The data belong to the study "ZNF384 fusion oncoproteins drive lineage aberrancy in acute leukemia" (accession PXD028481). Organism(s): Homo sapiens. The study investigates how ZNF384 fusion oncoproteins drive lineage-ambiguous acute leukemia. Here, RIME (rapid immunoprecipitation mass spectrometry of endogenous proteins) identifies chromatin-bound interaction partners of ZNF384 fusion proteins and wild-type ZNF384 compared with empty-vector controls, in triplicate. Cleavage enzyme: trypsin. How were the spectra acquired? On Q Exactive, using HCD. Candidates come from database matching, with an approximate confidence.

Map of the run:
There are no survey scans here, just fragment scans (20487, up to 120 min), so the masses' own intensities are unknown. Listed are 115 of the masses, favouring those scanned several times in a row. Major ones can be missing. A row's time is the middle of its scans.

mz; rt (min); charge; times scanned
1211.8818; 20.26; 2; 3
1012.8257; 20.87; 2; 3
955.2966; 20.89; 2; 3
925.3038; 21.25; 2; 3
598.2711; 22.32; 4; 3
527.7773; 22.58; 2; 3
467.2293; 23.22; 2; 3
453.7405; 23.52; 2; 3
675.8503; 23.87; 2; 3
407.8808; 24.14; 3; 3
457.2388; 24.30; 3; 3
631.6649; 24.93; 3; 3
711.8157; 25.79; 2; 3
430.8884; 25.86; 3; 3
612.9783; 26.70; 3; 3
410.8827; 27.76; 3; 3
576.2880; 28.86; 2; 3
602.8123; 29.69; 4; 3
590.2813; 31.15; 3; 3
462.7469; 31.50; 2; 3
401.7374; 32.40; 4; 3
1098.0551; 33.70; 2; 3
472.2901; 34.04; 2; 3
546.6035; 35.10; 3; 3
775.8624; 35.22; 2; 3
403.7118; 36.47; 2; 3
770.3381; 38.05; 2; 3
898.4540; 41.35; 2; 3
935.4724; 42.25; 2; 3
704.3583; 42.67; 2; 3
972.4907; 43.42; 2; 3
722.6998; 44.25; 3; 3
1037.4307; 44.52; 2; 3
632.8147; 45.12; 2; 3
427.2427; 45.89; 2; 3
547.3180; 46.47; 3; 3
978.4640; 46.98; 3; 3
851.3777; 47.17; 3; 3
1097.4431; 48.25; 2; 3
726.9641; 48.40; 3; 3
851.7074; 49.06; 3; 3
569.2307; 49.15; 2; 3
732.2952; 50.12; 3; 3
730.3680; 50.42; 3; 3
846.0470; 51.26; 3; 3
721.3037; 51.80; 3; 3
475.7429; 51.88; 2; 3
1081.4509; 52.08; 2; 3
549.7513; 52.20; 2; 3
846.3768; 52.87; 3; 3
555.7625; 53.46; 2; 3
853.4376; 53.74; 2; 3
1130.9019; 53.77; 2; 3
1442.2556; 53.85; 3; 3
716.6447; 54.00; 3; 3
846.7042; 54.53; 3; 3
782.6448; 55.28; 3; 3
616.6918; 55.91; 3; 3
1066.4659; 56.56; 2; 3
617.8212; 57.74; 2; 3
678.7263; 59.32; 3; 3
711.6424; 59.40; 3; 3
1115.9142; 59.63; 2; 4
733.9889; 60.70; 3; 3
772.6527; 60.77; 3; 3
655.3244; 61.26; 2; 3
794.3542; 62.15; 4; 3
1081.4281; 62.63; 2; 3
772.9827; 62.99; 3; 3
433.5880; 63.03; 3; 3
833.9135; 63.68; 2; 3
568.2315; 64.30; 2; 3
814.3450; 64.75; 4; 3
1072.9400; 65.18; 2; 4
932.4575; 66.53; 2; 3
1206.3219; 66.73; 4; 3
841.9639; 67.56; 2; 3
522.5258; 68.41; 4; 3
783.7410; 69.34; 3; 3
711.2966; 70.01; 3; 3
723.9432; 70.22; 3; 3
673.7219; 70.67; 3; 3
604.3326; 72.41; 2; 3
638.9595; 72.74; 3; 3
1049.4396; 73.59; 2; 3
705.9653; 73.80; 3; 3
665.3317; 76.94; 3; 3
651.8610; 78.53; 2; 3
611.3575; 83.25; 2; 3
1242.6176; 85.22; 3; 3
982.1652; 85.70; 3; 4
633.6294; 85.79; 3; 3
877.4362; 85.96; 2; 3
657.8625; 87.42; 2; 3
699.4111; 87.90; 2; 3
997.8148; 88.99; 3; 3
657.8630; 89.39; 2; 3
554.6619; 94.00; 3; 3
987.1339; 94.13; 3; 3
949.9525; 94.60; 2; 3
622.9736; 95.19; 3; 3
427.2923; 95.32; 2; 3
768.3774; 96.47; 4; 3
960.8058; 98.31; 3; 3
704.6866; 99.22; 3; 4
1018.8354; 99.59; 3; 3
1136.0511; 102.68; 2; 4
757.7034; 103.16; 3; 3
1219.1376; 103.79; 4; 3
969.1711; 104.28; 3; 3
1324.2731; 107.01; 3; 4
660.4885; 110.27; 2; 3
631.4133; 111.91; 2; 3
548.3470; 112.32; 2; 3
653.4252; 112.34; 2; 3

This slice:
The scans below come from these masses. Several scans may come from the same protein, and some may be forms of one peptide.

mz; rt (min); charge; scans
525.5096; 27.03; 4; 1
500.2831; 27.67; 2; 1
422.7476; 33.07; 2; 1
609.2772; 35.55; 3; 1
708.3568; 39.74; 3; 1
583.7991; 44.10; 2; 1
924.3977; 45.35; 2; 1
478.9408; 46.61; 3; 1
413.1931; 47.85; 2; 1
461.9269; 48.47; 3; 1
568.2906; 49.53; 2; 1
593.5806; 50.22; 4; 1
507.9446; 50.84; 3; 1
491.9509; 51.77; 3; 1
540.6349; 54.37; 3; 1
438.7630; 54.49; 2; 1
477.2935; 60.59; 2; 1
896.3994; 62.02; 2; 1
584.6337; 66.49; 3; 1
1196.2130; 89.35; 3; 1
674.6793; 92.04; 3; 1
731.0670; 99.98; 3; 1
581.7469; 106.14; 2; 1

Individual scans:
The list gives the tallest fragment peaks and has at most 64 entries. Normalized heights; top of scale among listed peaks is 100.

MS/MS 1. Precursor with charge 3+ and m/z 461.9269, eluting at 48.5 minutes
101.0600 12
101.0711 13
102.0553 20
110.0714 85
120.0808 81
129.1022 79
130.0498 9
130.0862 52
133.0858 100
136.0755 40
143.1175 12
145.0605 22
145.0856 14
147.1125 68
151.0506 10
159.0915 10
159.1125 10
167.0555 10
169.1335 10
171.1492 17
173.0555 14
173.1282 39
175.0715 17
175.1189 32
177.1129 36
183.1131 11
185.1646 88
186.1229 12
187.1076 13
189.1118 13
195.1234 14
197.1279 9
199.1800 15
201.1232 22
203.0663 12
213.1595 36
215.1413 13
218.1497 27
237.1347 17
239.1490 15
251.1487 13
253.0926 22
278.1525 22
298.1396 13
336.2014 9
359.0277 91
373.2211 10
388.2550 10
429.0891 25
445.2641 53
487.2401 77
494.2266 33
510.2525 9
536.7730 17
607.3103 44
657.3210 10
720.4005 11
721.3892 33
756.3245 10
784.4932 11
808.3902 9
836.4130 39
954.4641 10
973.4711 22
Top hit: VLVVHDGFEGLAK
Est. probability: 99%
Alternative assignments: n/a
Source protein: ATP-dependent 6-phosphofructokinase, muscle type (PFKM, P08237)
Fragment matches: a2 185.1646 | immonium H 110.0714 | immonium F 120.0808 | y1-H2O 129.1022 | y9++ 487.2401 | y1 147.1125 | y1-NH3 130.0862 | y8 836.4130 | b2 213.1595 | y7 721.3892 | y2 218.1497 | y2-NH3 201.1232 | y9 973.4711 | immonium E 102.0553 | y10++ 536.7730 | b7 720.4005 | y4 388.2550 | internal VVH 336.2014

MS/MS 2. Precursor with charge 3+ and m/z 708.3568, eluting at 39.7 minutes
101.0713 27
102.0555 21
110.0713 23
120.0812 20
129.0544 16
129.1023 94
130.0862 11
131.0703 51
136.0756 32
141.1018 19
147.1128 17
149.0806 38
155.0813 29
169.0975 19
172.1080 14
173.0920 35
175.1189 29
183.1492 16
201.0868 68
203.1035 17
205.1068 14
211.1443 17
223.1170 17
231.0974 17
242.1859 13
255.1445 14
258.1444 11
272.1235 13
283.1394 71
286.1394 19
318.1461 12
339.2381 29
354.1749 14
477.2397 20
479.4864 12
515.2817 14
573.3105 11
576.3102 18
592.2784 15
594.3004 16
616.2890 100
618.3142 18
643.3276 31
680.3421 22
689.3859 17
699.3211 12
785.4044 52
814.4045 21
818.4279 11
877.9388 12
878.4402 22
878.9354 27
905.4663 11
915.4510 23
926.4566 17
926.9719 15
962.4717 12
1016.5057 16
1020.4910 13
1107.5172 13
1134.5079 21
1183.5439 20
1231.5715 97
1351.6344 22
Top hit: AEAPGQPLKPPEGQEGFSQR
Est. probability: 90%
Alternative assignments: n/a
Source protein: Zinc finger protein 629 (ZNF629, Q9UEG4)
Fragment matches: y11++ 616.2890 | y11 1231.5715 | internal PGQ 283.1394 | b2 201.0868 | y14++ 785.4044 | a2 173.0920 | internal PLK 339.2381 | y1 175.1189 | y16++ M+2 878.9354 | immonium Q 101.0713 | y16++ M+1 878.4402 | y12++ 680.3421 | immonium E 102.0555 | y10 1134.5079 | immonium F 120.0812 | y5 594.3004 | internal APGQ 354.1749 | b3 272.1235 | y16++ 877.9388

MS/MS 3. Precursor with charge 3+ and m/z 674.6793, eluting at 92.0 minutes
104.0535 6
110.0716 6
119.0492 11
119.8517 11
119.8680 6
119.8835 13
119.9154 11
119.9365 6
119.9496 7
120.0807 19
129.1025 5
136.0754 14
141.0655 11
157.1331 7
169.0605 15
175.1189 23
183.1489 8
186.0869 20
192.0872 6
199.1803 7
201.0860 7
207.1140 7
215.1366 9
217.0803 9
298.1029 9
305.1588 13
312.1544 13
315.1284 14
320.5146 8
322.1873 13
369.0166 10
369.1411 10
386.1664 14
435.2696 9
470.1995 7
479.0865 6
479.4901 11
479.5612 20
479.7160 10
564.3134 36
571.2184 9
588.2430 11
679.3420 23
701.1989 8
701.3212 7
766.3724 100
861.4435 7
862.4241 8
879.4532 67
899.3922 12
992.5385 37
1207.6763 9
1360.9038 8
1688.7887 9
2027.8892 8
Top hit: ANEAMAIDTLLISDELFR
Est. probability: 99%
Alternative assignments: n/a
Source protein: Protein pelota homolog (PELO, Q9BRX2)
Fragment matches: y6 766.3724 | y7 879.4532 | y8 992.5385 | y4 564.3134 | y1 175.1189 | y5 679.3420 | b2 186.0869 | immonium F 120.0807 | b2-NH3 169.0605 | b4 386.1664 | b3 315.1284 | y2 322.1873 | y2-NH3 305.1588 | b9-H2O 899.3922 | b6 588.2430 | b4-NH3 369.1411 | internal TL 215.1366 | y3 435.2696 | b6-NH3 571.2184 | internal DT 217.0803 | b3-NH3 298.1029 | y7-NH3 862.4241 | b7 701.3212 | y7-H2O 861.4435 | internal EA 201.0860 | immonium M 104.0535

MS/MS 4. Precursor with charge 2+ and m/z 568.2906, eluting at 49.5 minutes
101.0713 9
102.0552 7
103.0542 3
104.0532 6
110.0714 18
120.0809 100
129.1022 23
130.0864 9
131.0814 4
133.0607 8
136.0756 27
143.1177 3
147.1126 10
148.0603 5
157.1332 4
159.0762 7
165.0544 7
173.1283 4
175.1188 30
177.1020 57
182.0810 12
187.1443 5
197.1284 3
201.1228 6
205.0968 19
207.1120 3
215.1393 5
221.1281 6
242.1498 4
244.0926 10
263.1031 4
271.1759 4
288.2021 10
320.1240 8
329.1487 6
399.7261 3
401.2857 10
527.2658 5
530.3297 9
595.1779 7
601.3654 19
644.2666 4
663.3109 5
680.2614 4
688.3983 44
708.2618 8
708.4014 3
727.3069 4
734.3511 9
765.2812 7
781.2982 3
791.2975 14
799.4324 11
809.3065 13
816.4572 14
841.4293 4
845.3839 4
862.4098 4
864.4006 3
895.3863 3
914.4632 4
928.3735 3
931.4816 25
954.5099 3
Top hit: GFDQSAELLR
Est. probability: 99%
Alternative assignments: n/a
Source protein: Zinc finger protein 319 (ZNF319, Q9P2F9)
Fragment matches: immonium F 120.0809 | a2 177.1020 | y6 688.3983 | y1 175.1188 | y8 931.4816 | y5 601.3654 | b2 205.0968 | y7 816.4572 | y7-NH3 799.4324 | y2 288.2021 | y3 401.2857 | internal DQ 244.0926 | y4 530.3297 | immonium Q 101.0713 | b3 320.1240 | immonium E 102.0552 | internal SA 159.0762 | internal SA-CO 131.0814 | internal FD 263.1031 | y2-NH3 271.1759 | y8-NH3 914.4632 | y7-H2O++ 399.7261

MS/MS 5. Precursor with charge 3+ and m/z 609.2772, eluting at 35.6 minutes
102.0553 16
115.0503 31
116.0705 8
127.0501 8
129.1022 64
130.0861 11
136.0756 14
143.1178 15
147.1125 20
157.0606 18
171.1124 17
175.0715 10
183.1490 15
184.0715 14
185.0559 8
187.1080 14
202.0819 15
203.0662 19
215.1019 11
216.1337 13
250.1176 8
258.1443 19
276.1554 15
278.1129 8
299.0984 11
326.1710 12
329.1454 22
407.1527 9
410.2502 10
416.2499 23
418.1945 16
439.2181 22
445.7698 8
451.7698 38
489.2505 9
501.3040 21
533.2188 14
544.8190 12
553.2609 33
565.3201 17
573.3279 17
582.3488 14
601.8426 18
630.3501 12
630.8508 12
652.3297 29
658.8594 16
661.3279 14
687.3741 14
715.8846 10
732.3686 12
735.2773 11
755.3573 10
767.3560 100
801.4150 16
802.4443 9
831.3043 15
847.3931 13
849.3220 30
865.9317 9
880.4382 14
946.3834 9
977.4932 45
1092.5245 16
Top hit: GGSDDSSKDPIDVNYEK
Est. probability: 99%
Alternative assignments: n/a
Source protein: Poly [ADP-ribose] polymerase 1 (PARP1, P09874)
Fragment matches: y6 767.3560 | y1-H2O 129.1022 | y8 977.4932 | y4 553.2609 | b2 115.0503 | b9 849.3220 | y5 652.3297 | y3 439.2181 | internal DVN 329.1454 | y1 147.1125 | y2-H2O 258.1443 | internal SD 203.0662 | internal SS-H2O 157.0606 | y9 1092.5245 | internal DSSK 418.1945 | immonium E 102.0553 | b3 202.0819 | y2 276.1554 | b9-H2O 831.3043 | y7 880.4382 | b3-H2O 184.0715 | immonium Y 136.0756 | internal DV-CO 187.1080 | internal SK 216.1337 | internal DPI 326.1710 | b4-H2O 299.0984 | y1-NH3 130.0861 | internal DV 215.1019 | internal SS 175.0715 | y13++ 755.3573 | internal NYE 407.1527 | y8++ 489.2505 | internal NY 278.1129 | internal SD-H2O 185.0559 | internal NY-CO 250.1176

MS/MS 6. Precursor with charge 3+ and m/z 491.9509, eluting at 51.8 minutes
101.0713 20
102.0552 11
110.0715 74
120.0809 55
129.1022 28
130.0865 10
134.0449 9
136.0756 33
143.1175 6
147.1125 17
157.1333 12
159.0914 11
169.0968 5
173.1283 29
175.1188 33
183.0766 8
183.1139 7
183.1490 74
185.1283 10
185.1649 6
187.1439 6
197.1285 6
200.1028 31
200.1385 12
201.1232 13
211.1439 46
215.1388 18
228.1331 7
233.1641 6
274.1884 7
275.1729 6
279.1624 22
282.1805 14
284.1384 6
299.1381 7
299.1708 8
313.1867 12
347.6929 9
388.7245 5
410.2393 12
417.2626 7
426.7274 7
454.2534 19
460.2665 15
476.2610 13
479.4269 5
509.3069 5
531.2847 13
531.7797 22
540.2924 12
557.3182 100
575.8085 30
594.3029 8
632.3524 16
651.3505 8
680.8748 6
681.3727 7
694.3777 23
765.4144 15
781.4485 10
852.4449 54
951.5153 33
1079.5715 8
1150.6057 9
Top hit: LPLAQVSAHPWVR
Est. probability: 99%
Alternative assignments: n/a
Source protein: Aurora kinase B (AURKB, Q96GD4)
Fragment matches: y4 557.3182 | a2 183.1490 | immonium H 110.0715 | y7 852.4449 | b2 211.1439 | y8 951.5153 | y1 175.1188 | internal AQ 200.1028 | y10++ 575.8085 | y5 694.3777 | y4++ 279.1624 | y9-NH3++ 531.7797 | immonium Q 101.0713 | y12+++ 454.2534 | y11++ 632.3524 | y6 765.4144 | y3 460.2665 | internal PLA 282.1805 | y9-H2O++ 531.2847 | y8++ 476.2610 | y9++ 540.2924 | internal QV-CO 200.1385 | internal LA-CO 157.1333 | internal LAQ 313.1867 | internal PLAQ 410.2393 | immonium W 159.0914 | internal LA 185.1283 | y5++ 347.6929 | y10 1150.6057 | internal AQV 299.1708 | y9 1079.5715 | y7++ 426.7274 | internal QV 228.1331 | y2 274.1884 | y12++ M+1 681.3727 | internal PW 284.1384 | y12++ 680.8748 | internal PLAQV 509.3069

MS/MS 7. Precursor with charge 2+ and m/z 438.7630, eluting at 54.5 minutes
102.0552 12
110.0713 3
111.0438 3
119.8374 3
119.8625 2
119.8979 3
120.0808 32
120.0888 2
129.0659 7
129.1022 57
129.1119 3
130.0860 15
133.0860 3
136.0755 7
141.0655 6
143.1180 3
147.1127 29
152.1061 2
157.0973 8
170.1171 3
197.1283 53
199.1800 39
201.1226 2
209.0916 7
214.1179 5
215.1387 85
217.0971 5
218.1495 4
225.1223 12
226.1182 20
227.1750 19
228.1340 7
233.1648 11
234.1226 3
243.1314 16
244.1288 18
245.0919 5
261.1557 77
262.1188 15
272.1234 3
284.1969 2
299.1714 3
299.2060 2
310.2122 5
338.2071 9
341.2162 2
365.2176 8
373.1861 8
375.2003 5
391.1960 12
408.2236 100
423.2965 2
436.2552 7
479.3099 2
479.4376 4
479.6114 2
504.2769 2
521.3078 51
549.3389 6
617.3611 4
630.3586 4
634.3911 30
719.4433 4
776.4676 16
Top hit: ELLIFNK
Est. probability: 99%
Alternative assignments: n/a
Source protein: Poly [ADP-ribose] polymerase 1 (PARP1, P09874)
Fragment matches: y3 408.2236 | a2 215.1387 | y2 261.1557 | y1-H2O 129.1022 | y4 521.3078 | internal LL-CO 199.1800 | immonium F 120.0808 | y5 634.3911 | y1 147.1127 | internal LL 227.1750 | y2-NH3 244.1288 | b2 243.1314 | internal FN 262.1188 | y1-NH3 130.0860 | y3-NH3 391.1960 | b2-H2O 225.1223 | a1 102.0552 | b3-H2O 338.2071 | internal IFN 375.2003 | y5-NH3 617.3611 | internal FN-CO 234.1226 | y4-NH3 504.2769

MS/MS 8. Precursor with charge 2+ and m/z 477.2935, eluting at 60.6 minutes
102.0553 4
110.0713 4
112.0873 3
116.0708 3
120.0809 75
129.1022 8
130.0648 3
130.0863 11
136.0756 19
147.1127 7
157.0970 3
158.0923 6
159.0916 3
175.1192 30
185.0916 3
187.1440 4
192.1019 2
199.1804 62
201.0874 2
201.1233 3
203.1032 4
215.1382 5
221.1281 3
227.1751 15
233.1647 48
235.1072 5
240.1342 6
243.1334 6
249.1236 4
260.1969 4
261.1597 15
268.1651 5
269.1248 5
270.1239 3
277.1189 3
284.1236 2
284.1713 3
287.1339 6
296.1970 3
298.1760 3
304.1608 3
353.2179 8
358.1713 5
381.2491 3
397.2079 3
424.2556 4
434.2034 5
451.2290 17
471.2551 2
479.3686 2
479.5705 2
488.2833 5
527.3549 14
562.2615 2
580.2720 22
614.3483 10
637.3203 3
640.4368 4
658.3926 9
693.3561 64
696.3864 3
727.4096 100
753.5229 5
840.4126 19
Top hit: no confident match

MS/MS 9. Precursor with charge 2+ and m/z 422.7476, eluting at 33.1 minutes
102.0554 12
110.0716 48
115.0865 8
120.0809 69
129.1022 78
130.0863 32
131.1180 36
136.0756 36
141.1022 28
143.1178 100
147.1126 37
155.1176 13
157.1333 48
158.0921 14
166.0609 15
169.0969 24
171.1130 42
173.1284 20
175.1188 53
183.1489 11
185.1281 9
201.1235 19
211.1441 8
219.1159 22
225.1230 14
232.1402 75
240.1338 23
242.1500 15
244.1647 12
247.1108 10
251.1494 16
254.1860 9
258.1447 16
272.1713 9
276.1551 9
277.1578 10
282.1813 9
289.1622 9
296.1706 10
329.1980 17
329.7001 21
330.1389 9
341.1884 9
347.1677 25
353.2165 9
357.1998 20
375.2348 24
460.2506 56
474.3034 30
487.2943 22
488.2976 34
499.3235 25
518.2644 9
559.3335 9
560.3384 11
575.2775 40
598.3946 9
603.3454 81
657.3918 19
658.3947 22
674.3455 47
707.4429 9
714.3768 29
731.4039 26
Top hit: LQEVSLR
Est. probability: 99%
Alternative assignments: n/a
Source protein: Tubulin-specific chaperone E (TBCE, Q15813) (or a close relative)
Fragment matches: y5 603.3454 | y1 175.1188 | y4 474.3034 | y6-NH3 714.3768 | y6 731.4039 | y3 375.2348 | y6-H2O++ 357.1998 | b2 242.1500 | y1-NH3 158.0921 | b2-NH3 225.1230 | immonium E 102.0554

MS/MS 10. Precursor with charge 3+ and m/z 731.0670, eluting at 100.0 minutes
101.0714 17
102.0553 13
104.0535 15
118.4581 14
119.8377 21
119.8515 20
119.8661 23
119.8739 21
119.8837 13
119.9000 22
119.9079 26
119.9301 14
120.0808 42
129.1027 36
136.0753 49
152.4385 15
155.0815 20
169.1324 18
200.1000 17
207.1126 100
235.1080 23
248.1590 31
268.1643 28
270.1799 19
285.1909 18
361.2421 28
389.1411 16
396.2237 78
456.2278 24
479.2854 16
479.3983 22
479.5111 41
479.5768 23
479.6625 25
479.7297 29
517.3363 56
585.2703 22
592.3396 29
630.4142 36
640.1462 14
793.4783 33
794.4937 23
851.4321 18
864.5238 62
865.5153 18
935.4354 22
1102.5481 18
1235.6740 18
Top hit: SFPGLQPVMQELAYIGVLTK
Est. probability: 90%
Alternative assignments: n/a
Source protein: Zinc finger and BTB domain-containing protein 40 (ZBTB40, Q9NUA8)
Fragment matches: a2 207.1126 | internal PGLQ 396.2237 | y8 864.5238 | y5 517.3363 | immonium Y 136.0753 | immonium F 120.0808 | y6 630.4142 | y1-H2O 129.1027 | y7 793.4783 | y2 248.1590 | internal PGLQPV 592.3396 | y3 361.2421 | internal PGL 268.1643 | internal QPVM 456.2278 | b2 235.1080 | internal PVMQE 585.2703 | internal IGV 270.1799 | immonium Q 101.0714 | immonium M 104.0535 | immonium E 102.0553

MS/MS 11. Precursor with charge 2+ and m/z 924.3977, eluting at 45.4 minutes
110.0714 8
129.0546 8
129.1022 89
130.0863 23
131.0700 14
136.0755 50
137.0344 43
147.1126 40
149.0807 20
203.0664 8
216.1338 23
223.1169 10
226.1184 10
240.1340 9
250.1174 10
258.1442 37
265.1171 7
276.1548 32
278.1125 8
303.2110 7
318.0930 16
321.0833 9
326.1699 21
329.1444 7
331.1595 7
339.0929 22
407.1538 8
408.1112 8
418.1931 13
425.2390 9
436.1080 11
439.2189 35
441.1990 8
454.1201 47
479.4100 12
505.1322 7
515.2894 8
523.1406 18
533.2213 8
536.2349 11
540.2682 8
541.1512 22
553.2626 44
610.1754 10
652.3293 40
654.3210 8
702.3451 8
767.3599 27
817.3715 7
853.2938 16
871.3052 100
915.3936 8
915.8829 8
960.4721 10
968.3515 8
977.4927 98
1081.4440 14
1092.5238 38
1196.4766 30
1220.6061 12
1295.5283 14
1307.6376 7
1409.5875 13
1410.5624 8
Against scan 5, the neutral mass is about 21.97 Da heavier. Shared peaks include that scan's y1, y2, y3, y4, y5, y6, y8 and y9. Moved by the same mass: that scan's b9 to 871.3052.
Top hit: GGSDDSSKDPIDVNYEK and a sodium ion in place of a proton (+21.982 Da), position not fixed by the fragments
Est. probability: 90%
Alternative assignments: n/a
Source protein: Poly [ADP-ribose] polymerase 1 (PARP1, P09874)
Fragment matches: b9 871.3052 | y8 977.4927 | y1-H2O 129.1022 | immonium Y 136.0755 | b5 454.1201 | y4 553.2626 | y1 147.1126 | y5 652.3293 | y9 1092.5238 | y2-H2O 258.1442 | y3 439.2189 | y2 276.1548 | b12 1196.4766 | y6 767.3599 | internal SK 216.1338 | y1-NH3 130.0863 | b6 541.1512 | b4 339.0929 | internal DPI 326.1699 | b6-H2O 523.1406 | b9-H2O 853.2938 | b11 1081.4440 | b13 1295.5283 | b14 1409.5875 | internal DSSK 418.1931 | y10 1220.6061 | y4-NH3 536.2349 | b5-H2O 436.1080 | b7-H2O 610.1754 | y8-NH3 960.4721 | internal NY-CO 250.1174 | internal PIDV 425.2390 | b4-H2O 321.0833 | prec-H2O++ 915.3936 | internal NYE 407.1538 | internal DPID 441.1990 | b10 968.3515 | internal NY 278.1125 | internal PIDVNY 702.3451 | prec-NH3++ 915.8829 | y11++ 654.3210 | internal DS 203.0664 | y11 1307.6376 | internal DVN 329.1444 | internal SKD 331.1595

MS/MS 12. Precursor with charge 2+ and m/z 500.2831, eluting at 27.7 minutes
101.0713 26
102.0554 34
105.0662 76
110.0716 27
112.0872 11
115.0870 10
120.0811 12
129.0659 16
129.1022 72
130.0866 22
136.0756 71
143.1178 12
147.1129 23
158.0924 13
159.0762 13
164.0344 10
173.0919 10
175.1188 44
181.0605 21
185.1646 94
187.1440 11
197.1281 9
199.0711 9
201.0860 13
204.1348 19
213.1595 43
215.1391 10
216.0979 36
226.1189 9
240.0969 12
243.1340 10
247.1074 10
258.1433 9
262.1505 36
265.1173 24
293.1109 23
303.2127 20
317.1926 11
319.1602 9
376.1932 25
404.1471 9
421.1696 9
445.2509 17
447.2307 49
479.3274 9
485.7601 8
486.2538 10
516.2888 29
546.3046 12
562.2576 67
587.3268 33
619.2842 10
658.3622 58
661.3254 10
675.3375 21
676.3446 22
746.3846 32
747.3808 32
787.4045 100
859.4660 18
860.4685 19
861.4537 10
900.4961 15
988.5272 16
Top hit: VLEAAAQAAR
Est. probability: 99%
Alternative assignments: n/a
Source protein: Exosome complex component RRP41 (EXOSC4, Q9NPD3)
Fragment matches: y8 787.4045 | a2 185.1646 | y7 658.3622 | y1 175.1188 | b2 213.1595 | immonium E 102.0554 | y6 587.3268 | y5 516.2888 | immonium Q 101.0713 | y4 445.2509 | y9 900.4961 | y1-NH3 158.0924 | y3 317.1926 | immonium R-NH3 112.0872

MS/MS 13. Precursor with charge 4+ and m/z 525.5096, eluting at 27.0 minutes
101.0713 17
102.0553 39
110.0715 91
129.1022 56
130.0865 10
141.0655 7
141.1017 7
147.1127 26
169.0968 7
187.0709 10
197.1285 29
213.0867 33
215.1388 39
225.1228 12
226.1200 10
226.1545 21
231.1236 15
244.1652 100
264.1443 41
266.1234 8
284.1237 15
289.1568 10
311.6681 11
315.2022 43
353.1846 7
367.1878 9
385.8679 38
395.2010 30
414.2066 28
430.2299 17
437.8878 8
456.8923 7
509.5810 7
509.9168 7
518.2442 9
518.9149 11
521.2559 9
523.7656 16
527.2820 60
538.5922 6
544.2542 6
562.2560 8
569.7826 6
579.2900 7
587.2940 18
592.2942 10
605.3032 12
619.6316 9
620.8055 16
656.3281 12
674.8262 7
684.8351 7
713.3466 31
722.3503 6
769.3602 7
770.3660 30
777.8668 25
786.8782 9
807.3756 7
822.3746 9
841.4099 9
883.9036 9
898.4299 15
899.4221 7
Top hit: ELDKHQLEAHGAGGEPDAPK
Est. probability: 99%
Alternative assignments: n/a
Source protein: Zinc finger and BTB domain-containing protein 40 (ZBTB40, Q9NUA8)
Fragment matches: y2 244.1652 | immonium H 110.0715 | y5 527.2820 | y1-H2O 129.1022 | y3 315.2022 | y5++ 264.1443 | a1 102.0553 | a2 215.1388 | internal PD 213.0867 | y7 713.3466 | y8 770.3660 | y1 147.1127 | b15-H2O++ 777.8668 | y2-H2O 226.1545 | y4 430.2299 | immonium Q 101.0713 | b11-H2O++ 620.8055 | b9-H2O++ 523.7656 | y10 898.4299 | internal GEP 284.1237 | b2-H2O 225.1228 | b5-H2O 605.3032 | y6 656.3281 | b10-H2O++ 592.2942 | internal GE 187.0709 | y1-NH3 130.0865 | b6-H2O++ 367.1878 | b15++ 786.8782 | b17-H2O++ 883.9036 | y18+++ 619.6316 | prec-NH3++++ 521.2559 | y11++ 518.2442 | y9 841.4099 | internal HQ 266.1234 | internal AP-CO 141.1017 | internal AP 169.0968 | y14++ 674.8262 | b13-H2O++ 684.8351 | y16+++ 538.5922 | b14++ 722.3503

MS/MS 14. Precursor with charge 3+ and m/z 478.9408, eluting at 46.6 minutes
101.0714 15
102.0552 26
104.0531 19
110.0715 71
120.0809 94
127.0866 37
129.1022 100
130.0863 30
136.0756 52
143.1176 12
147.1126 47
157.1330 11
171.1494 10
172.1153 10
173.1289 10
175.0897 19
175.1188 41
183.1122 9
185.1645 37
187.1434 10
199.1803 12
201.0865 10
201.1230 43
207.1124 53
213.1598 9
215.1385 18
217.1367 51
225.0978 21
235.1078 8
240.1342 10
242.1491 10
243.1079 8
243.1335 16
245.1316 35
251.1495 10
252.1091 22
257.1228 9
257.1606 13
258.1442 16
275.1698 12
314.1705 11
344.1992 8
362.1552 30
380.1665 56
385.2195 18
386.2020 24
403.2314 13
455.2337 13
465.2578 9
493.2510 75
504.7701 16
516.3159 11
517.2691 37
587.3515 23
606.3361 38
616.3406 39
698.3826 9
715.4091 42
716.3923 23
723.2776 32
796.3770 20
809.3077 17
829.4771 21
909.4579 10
Top hit: HNQLILEAIQQK
Est. probability: 99%
Alternative assignments: n/a
Source protein: Zinc finger and BTB domain-containing protein 40 (ZBTB40, Q9NUA8)
Fragment matches: y1-H2O 129.1022 | b4 493.2510 | immonium H 110.0715 | b3 380.1665 | y1 147.1126 | b5 606.3361 | b3-H2O 362.1552 | y1-NH3 130.0863 | immonium E 102.0552 | y3-NH3 386.2020 | y5 587.3515 | y6 716.3923 | b2 252.1091 | y7 829.4771 | y3-H2O 385.2195 | y2-NH3 258.1442 | immonium Q 101.0714 | y2-H2O 257.1606 | y3 403.2314 | y2 275.1698 | internal LEA 314.1705 | y4 516.3159 | y6-H2O 698.3826 | a4 465.2578

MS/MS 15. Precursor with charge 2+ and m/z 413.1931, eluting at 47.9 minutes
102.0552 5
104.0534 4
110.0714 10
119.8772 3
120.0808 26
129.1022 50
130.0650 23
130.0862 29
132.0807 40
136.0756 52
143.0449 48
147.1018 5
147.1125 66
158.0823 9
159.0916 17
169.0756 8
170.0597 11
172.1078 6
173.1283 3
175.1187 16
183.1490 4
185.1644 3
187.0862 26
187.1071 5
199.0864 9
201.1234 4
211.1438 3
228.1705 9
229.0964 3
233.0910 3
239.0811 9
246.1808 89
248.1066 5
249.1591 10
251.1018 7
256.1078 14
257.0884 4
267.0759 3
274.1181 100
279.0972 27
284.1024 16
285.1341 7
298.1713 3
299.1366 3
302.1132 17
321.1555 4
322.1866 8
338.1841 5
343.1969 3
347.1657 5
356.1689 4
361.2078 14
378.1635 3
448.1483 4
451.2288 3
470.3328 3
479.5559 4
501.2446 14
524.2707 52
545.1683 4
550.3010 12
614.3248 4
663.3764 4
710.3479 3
Top hit: unknown

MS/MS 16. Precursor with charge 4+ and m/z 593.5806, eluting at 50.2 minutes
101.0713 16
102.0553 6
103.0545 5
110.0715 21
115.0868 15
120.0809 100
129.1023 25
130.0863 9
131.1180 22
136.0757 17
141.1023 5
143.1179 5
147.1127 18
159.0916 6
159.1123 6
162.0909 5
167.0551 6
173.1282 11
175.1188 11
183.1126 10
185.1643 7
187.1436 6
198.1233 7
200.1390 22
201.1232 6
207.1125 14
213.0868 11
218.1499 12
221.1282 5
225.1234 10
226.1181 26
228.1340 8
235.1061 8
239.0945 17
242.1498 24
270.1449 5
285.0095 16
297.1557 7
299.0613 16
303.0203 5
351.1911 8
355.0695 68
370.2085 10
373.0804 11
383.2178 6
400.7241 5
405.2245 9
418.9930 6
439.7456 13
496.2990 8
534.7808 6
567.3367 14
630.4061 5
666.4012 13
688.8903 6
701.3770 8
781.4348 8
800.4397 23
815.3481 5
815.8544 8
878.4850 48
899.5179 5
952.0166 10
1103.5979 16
Top hit: LQQVPGLHPQAVPQPDVALHAR
Est. probability: 99%
Alternative assignments: n/a
Source protein: Zinc finger protein 362 (ZNF362, Q5T0B9)
Fragment matches: y8 878.4850 | b2 242.1498 | immonium H 110.0715 | y10 1103.5979 | immonium Q 101.0713 | y5 567.3367 | y6 666.4012 | y8++ 439.7456 | y1 175.1188 | b3 370.2085 | y18++ 952.0166 | b2-NH3 225.1234 | internal PGLH 405.2245 | y4 496.2990 | y13++ 701.3770 | y7 781.4348 | internal PQA 297.1557 | y3 383.2178

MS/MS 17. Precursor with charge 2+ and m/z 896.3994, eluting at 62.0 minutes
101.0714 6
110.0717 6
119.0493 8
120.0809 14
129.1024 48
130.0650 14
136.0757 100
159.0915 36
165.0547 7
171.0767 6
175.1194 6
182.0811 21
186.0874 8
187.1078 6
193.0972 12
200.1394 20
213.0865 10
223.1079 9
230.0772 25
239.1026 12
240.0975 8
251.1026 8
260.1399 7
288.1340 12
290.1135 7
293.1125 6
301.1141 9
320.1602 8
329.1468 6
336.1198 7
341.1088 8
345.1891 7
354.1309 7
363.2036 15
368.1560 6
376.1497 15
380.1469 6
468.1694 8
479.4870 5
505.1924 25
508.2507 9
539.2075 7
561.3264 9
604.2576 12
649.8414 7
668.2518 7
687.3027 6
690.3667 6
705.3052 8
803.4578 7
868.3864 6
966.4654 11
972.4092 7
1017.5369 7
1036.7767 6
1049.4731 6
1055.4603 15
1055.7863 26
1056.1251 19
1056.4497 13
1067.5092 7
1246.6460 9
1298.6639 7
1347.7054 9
Top hit: AKYPDYEVTWANDGY
Est. probability: 99%
Alternative assignments: n/a
Source protein: 14 kDa phosphohistidine phosphatase (PHPT1, Q9NRX4)
Fragment matches: immonium Y 136.0757 | immonium W 159.0915 | internal PDYE 505.1924 | y1 182.0811 | b2 200.1394 | internal YPD 376.1497 | b3 363.2036 | y2 239.1026 | internal PDYEV 604.2576 | b8 966.4654 | internal AND 301.1141 | internal PDYEVT 705.3052 | y4 468.1694 | y3 354.1309 | b9 1067.5092 | b3-H2O 345.1891 | y3-H2O 336.1198 | y5 539.2075 | b9-H2O 1049.4731

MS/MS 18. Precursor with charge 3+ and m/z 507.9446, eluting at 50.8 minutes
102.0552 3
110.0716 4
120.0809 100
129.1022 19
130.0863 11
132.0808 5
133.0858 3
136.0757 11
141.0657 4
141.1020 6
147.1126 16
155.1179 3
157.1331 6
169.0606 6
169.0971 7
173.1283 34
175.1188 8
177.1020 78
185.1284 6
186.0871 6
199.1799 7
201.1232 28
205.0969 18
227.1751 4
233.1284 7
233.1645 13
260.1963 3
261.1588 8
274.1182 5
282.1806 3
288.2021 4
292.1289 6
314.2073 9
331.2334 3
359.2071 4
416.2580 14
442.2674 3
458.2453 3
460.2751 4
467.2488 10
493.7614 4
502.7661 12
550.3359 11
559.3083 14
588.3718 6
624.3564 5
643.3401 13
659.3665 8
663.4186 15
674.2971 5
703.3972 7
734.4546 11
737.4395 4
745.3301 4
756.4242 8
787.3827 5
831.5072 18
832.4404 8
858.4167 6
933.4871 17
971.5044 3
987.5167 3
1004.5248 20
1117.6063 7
Top hit: GFSLLATEDKEALK
Est. probability: 99%
Alternative assignments: n/a
Source protein: Poly [ADP-ribose] polymerase 1 (PARP1, P09874)
Fragment matches: immonium F 120.0809 | a2 177.1020 | internal SL-CO 173.1283 | internal SL 201.1232 | y9 1004.5248 | y1-H2O 129.1022 | b2 205.0969 | y8 933.4871 | y1 147.1126 | y10++ 559.3083 | y9++ 502.7661 | y1-NH3 130.0863 | y8++ 467.2488 | y3-NH3 314.2073 | y7 832.4404 | y12++ 659.3665 | y6 703.3972 | y10 1117.6063 | internal LL-CO 199.1799 | internal LA 185.1284 | b3 292.1289 | internal LA-CO 157.1331 | y5 588.3718 | b3-H2O 274.1182 | internal LL 227.1751 | y4 460.2751 | y9-H2O++ 493.7614 | y3 331.2334 | immonium E 102.0552 | y2 260.1963 | y4-H2O 442.2674 | y8-H2O++ 458.2453
Probably co-isolated: ANPALYVLR (2+, m/z 508.80): y1 175.1188 | b2 186.0871 | y2 288.2021 | y4 550.3359 | y5 663.4186 | y6 734.4546 | y7 831.5072

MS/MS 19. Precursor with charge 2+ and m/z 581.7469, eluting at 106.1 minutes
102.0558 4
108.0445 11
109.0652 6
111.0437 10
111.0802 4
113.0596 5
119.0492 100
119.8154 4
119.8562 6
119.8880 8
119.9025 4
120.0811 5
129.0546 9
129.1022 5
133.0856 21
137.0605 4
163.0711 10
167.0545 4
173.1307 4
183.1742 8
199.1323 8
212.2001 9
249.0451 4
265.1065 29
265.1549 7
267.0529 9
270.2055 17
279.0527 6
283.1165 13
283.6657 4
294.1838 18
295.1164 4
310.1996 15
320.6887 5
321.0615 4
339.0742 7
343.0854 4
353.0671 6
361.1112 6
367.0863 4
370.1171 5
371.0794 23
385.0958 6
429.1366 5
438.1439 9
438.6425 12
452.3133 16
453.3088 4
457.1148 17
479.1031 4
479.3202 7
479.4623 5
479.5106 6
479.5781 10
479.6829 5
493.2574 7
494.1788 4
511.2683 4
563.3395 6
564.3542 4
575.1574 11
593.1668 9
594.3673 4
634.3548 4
Top hit: no peptide assigned

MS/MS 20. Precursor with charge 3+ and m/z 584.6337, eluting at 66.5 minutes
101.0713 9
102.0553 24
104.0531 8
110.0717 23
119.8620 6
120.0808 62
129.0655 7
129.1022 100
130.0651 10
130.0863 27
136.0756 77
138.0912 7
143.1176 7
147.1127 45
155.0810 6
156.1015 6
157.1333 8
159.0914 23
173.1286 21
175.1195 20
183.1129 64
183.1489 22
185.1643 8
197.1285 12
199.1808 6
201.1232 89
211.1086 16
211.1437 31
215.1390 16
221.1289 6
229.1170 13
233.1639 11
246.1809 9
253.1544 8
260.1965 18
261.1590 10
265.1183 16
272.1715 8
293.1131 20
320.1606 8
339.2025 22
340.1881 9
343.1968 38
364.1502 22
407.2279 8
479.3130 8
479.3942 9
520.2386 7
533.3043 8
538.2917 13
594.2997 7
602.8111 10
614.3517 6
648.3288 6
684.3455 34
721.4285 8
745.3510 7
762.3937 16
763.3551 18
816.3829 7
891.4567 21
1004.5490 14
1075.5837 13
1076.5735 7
Top hit: EVGVYEALKDDSWLK
Est. probability: 99%
Alternative assignments: n/a
Source protein: Malate dehydrogenase, cytoplasmic (MDH1, P40925)
Fragment matches: y1-H2O 129.1022 | a2 201.1232 | immonium Y 136.0756 | y1 147.1127 | y11++ 684.3455 | y1-NH3 130.0863 | a1 102.0553 | immonium W 159.0914 | internal YEA 364.1502 | y7 891.4567 | internal YE 293.1131 | y6 763.3551 | y2 260.1965 | y13++ 762.3937 | b2-H2O 211.1086 | internal YE-CO 265.1183 | y8 1004.5490 | y9 1075.5837 | b2 229.1170 | y9++ 538.2917 | y10++ 602.8111 | internal GVY 320.1606 | y4 533.3043 | y6-H2O 745.3510 | y10-NH3++ 594.2997 | y5 648.3288

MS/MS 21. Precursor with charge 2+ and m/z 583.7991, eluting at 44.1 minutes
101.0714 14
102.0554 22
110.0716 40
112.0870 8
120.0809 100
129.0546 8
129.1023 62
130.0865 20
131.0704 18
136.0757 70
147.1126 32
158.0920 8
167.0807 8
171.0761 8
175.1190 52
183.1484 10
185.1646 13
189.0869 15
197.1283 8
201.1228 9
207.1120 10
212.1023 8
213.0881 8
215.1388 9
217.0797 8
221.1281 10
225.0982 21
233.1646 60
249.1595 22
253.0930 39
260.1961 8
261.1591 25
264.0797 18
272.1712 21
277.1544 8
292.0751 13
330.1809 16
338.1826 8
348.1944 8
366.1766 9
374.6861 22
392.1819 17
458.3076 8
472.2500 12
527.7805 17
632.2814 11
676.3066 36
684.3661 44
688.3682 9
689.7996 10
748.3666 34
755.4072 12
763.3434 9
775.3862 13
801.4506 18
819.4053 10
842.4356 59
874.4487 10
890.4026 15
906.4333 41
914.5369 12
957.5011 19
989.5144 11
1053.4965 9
Top hit: IFSAPSM[Oxidation]LER
Est. probability: 99%
Alternative assignments: n/a
Source protein: Zinc finger and BTB domain-containing protein 40 (ZBTB40, Q9NUA8)
Fragment matches: immonium F 120.0809 | a2 233.1646 | y8-CH4SO 842.4356 | y1 175.1190 | y6-CH4SO 684.3661 | y8 906.4333 | y6 748.3666 | b2 261.1591 | y6++ 374.6861 | immonium E 102.0554 | b3-H2O 330.1809 | y7-CH4SO 755.4072 | y7 819.4053 | y6-NH3++ 366.1766 | y9 1053.4965 | b3 348.1944 | y1-NH3 158.0920 | immonium R-NH3 112.0870

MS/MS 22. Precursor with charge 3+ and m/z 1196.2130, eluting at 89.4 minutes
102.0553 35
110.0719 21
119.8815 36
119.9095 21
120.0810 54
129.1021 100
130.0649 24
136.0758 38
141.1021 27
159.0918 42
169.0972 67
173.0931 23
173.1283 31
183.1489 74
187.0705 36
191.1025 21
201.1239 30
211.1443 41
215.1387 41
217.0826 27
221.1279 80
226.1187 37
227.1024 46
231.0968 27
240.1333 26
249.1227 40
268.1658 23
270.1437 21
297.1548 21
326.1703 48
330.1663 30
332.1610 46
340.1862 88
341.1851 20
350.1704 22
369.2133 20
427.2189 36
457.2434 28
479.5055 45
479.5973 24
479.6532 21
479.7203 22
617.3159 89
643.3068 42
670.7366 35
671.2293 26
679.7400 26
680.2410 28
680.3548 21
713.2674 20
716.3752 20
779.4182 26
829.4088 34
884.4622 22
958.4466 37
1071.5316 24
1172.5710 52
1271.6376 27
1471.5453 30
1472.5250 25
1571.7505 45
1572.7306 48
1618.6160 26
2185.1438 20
Top hit: HDSEQDNSDNN[Deamidated]TIFVQGLGENVTIESVADYFK
Est. probability: 30%
Alternative assignments: HDSEQDNSDN[Deamidated]NTIFVQGLGENVTIESVADYFK (25%); HDSEQDN[Deamidated]SDNNTIFVQGLGENVTIESVADYFK (20%); HDSEQ[Deamidated]DNSDNNTIFVQGLGENVTIESVADYFK (5%)
Localization is not certain.
Source protein: RNA-binding protein FUS (FUS, P35637)
Fragment matches (best match): y1-H2O 129.1021 | immonium F 120.0810 | y10 1172.5710 | y14 1571.7505 | y5 643.3068 | immonium Y 136.0758 | y8 958.4466 | b12-H2O++ 670.7366 | immonium E 102.0553 | y7 829.4088 | internal N[Deamidated]TI 330.1663 | b13 1471.5453 | y3 457.2434 | b12++ M+1 680.2410 | y11 1271.6376 | b14 1618.6160 | b12++ 679.7400 | b12-NH3++ 671.2293 | y9 1071.5316 | y8++ 479.7203 | immonium H 110.0719

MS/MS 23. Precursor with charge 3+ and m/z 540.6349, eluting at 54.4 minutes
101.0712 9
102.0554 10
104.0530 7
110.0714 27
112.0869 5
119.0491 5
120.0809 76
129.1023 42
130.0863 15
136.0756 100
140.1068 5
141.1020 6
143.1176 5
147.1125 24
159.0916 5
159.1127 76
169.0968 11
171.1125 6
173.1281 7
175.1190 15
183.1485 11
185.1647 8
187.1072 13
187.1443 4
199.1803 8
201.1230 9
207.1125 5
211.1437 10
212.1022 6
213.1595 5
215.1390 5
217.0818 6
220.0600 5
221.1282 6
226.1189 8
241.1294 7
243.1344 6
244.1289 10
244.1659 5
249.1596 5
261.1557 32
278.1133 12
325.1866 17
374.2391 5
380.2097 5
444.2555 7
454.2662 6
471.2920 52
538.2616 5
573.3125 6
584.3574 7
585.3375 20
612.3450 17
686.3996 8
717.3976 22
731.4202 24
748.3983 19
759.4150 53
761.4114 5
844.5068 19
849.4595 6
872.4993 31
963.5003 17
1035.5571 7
Top hit: SVTRPAFLYNPLNK
Est. probability: 99%
Alternative assignments: n/a
Source protein: UPF0690 protein C1orf52 (C1orf52, Q8N6N3)
Fragment matches: immonium Y 136.0756 | a2 159.1127 | immonium F 120.0809 | b7 759.4150 | y4 471.2920 | y1-H2O 129.1023 | y2 261.1557 | b8 872.4993 | a7 731.4202 | y1 147.1125 | y12++ 717.3976 | y5 585.3375 | a8 844.5068 | y6 748.3983 | b6 612.3450 | internal NPL 325.1866 | y1-NH3 130.0863 | b2 187.1072 | internal YN 278.1133 | internal PL-CO 183.1485 | b2-H2O 169.0968 | y2-NH3 244.1289 | internal PL 211.1437 | internal VT 201.1230 | internal VT-CO 173.1281 | b4 444.2555 | b9 1035.5571 | internal NP 212.1022 | y4-NH3 454.2662 | y3 374.2391 | immonium R-NH3 112.0869 | b7++ 380.2097 | internal FLYN 538.2616

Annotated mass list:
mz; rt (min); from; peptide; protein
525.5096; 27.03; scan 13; ELDKHQLEAHGAGGEPDAPK; ZBTB40
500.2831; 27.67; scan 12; VLEAAAQAAR; EXOSC4
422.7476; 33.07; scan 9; LQEVSLR; TBCE (or a close relative)
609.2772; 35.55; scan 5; GGSDDSSKDPIDVNYEK; PARP1
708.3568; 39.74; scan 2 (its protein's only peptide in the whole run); AEAPGQPLKPPEGQEGFSQR; ZNF629 (rests on one peptide)
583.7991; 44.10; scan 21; IFSAPSM[Oxidation]LER; ZBTB40
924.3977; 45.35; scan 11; GGSDDSSKDPIDVNYEK, carrying a sodium ion in place of a proton (+21.982 Da) at an undetermined site; PARP1
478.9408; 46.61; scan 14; HNQLILEAIQQK; ZBTB40
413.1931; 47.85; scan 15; unassigned; -
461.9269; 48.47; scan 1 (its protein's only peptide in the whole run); VLVVHDGFEGLAK; PFKM (rests on one peptide)
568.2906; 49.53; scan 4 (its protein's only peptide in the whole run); GFDQSAELLR; ZNF319 (rests on one peptide)
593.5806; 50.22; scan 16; LQQVPGLHPQAVPQPDVALHAR; ZNF362
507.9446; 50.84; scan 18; GFSLLATEDKEALK; PARP1
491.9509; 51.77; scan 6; LPLAQVSAHPWVR; AURKB
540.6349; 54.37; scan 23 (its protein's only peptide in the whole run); SVTRPAFLYNPLNK; C1orf52 (rests on one peptide)
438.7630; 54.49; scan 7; ELLIFNK; PARP1
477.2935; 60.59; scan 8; unassigned; -
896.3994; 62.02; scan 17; AKYPDYEVTWANDGY; PHPT1
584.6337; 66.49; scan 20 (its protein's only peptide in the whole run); EVGVYEALKDDSWLK; MDH1 (rests on one peptide)
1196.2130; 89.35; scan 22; HDSEQDNSDNN[Deamidated]TIFVQGLGENVTIESVADYFK (site uncertain); FUS
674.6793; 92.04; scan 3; ANEAMAIDTLLISDELFR; PELO
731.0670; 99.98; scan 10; SFPGLQPVMQELAYIGVLTK; ZBTB40
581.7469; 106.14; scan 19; unassigned; -

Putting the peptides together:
- Scans 5, 7, 11 and 18: 3 peptides of Poly [ADP-ribose] polymerase 1 (PARP1, P09874). These scans cover residues 183-196, 263-269 and 780-796 of its 1014 residues.
- Scans 10, 13, 14 and 21: 4 peptides of Zinc finger and BTB domain-containing protein 40 (ZBTB40, Q9NUA8). These scans cover residues 581-592, 653-672, 780-799 and 986-995 of its 1239 residues.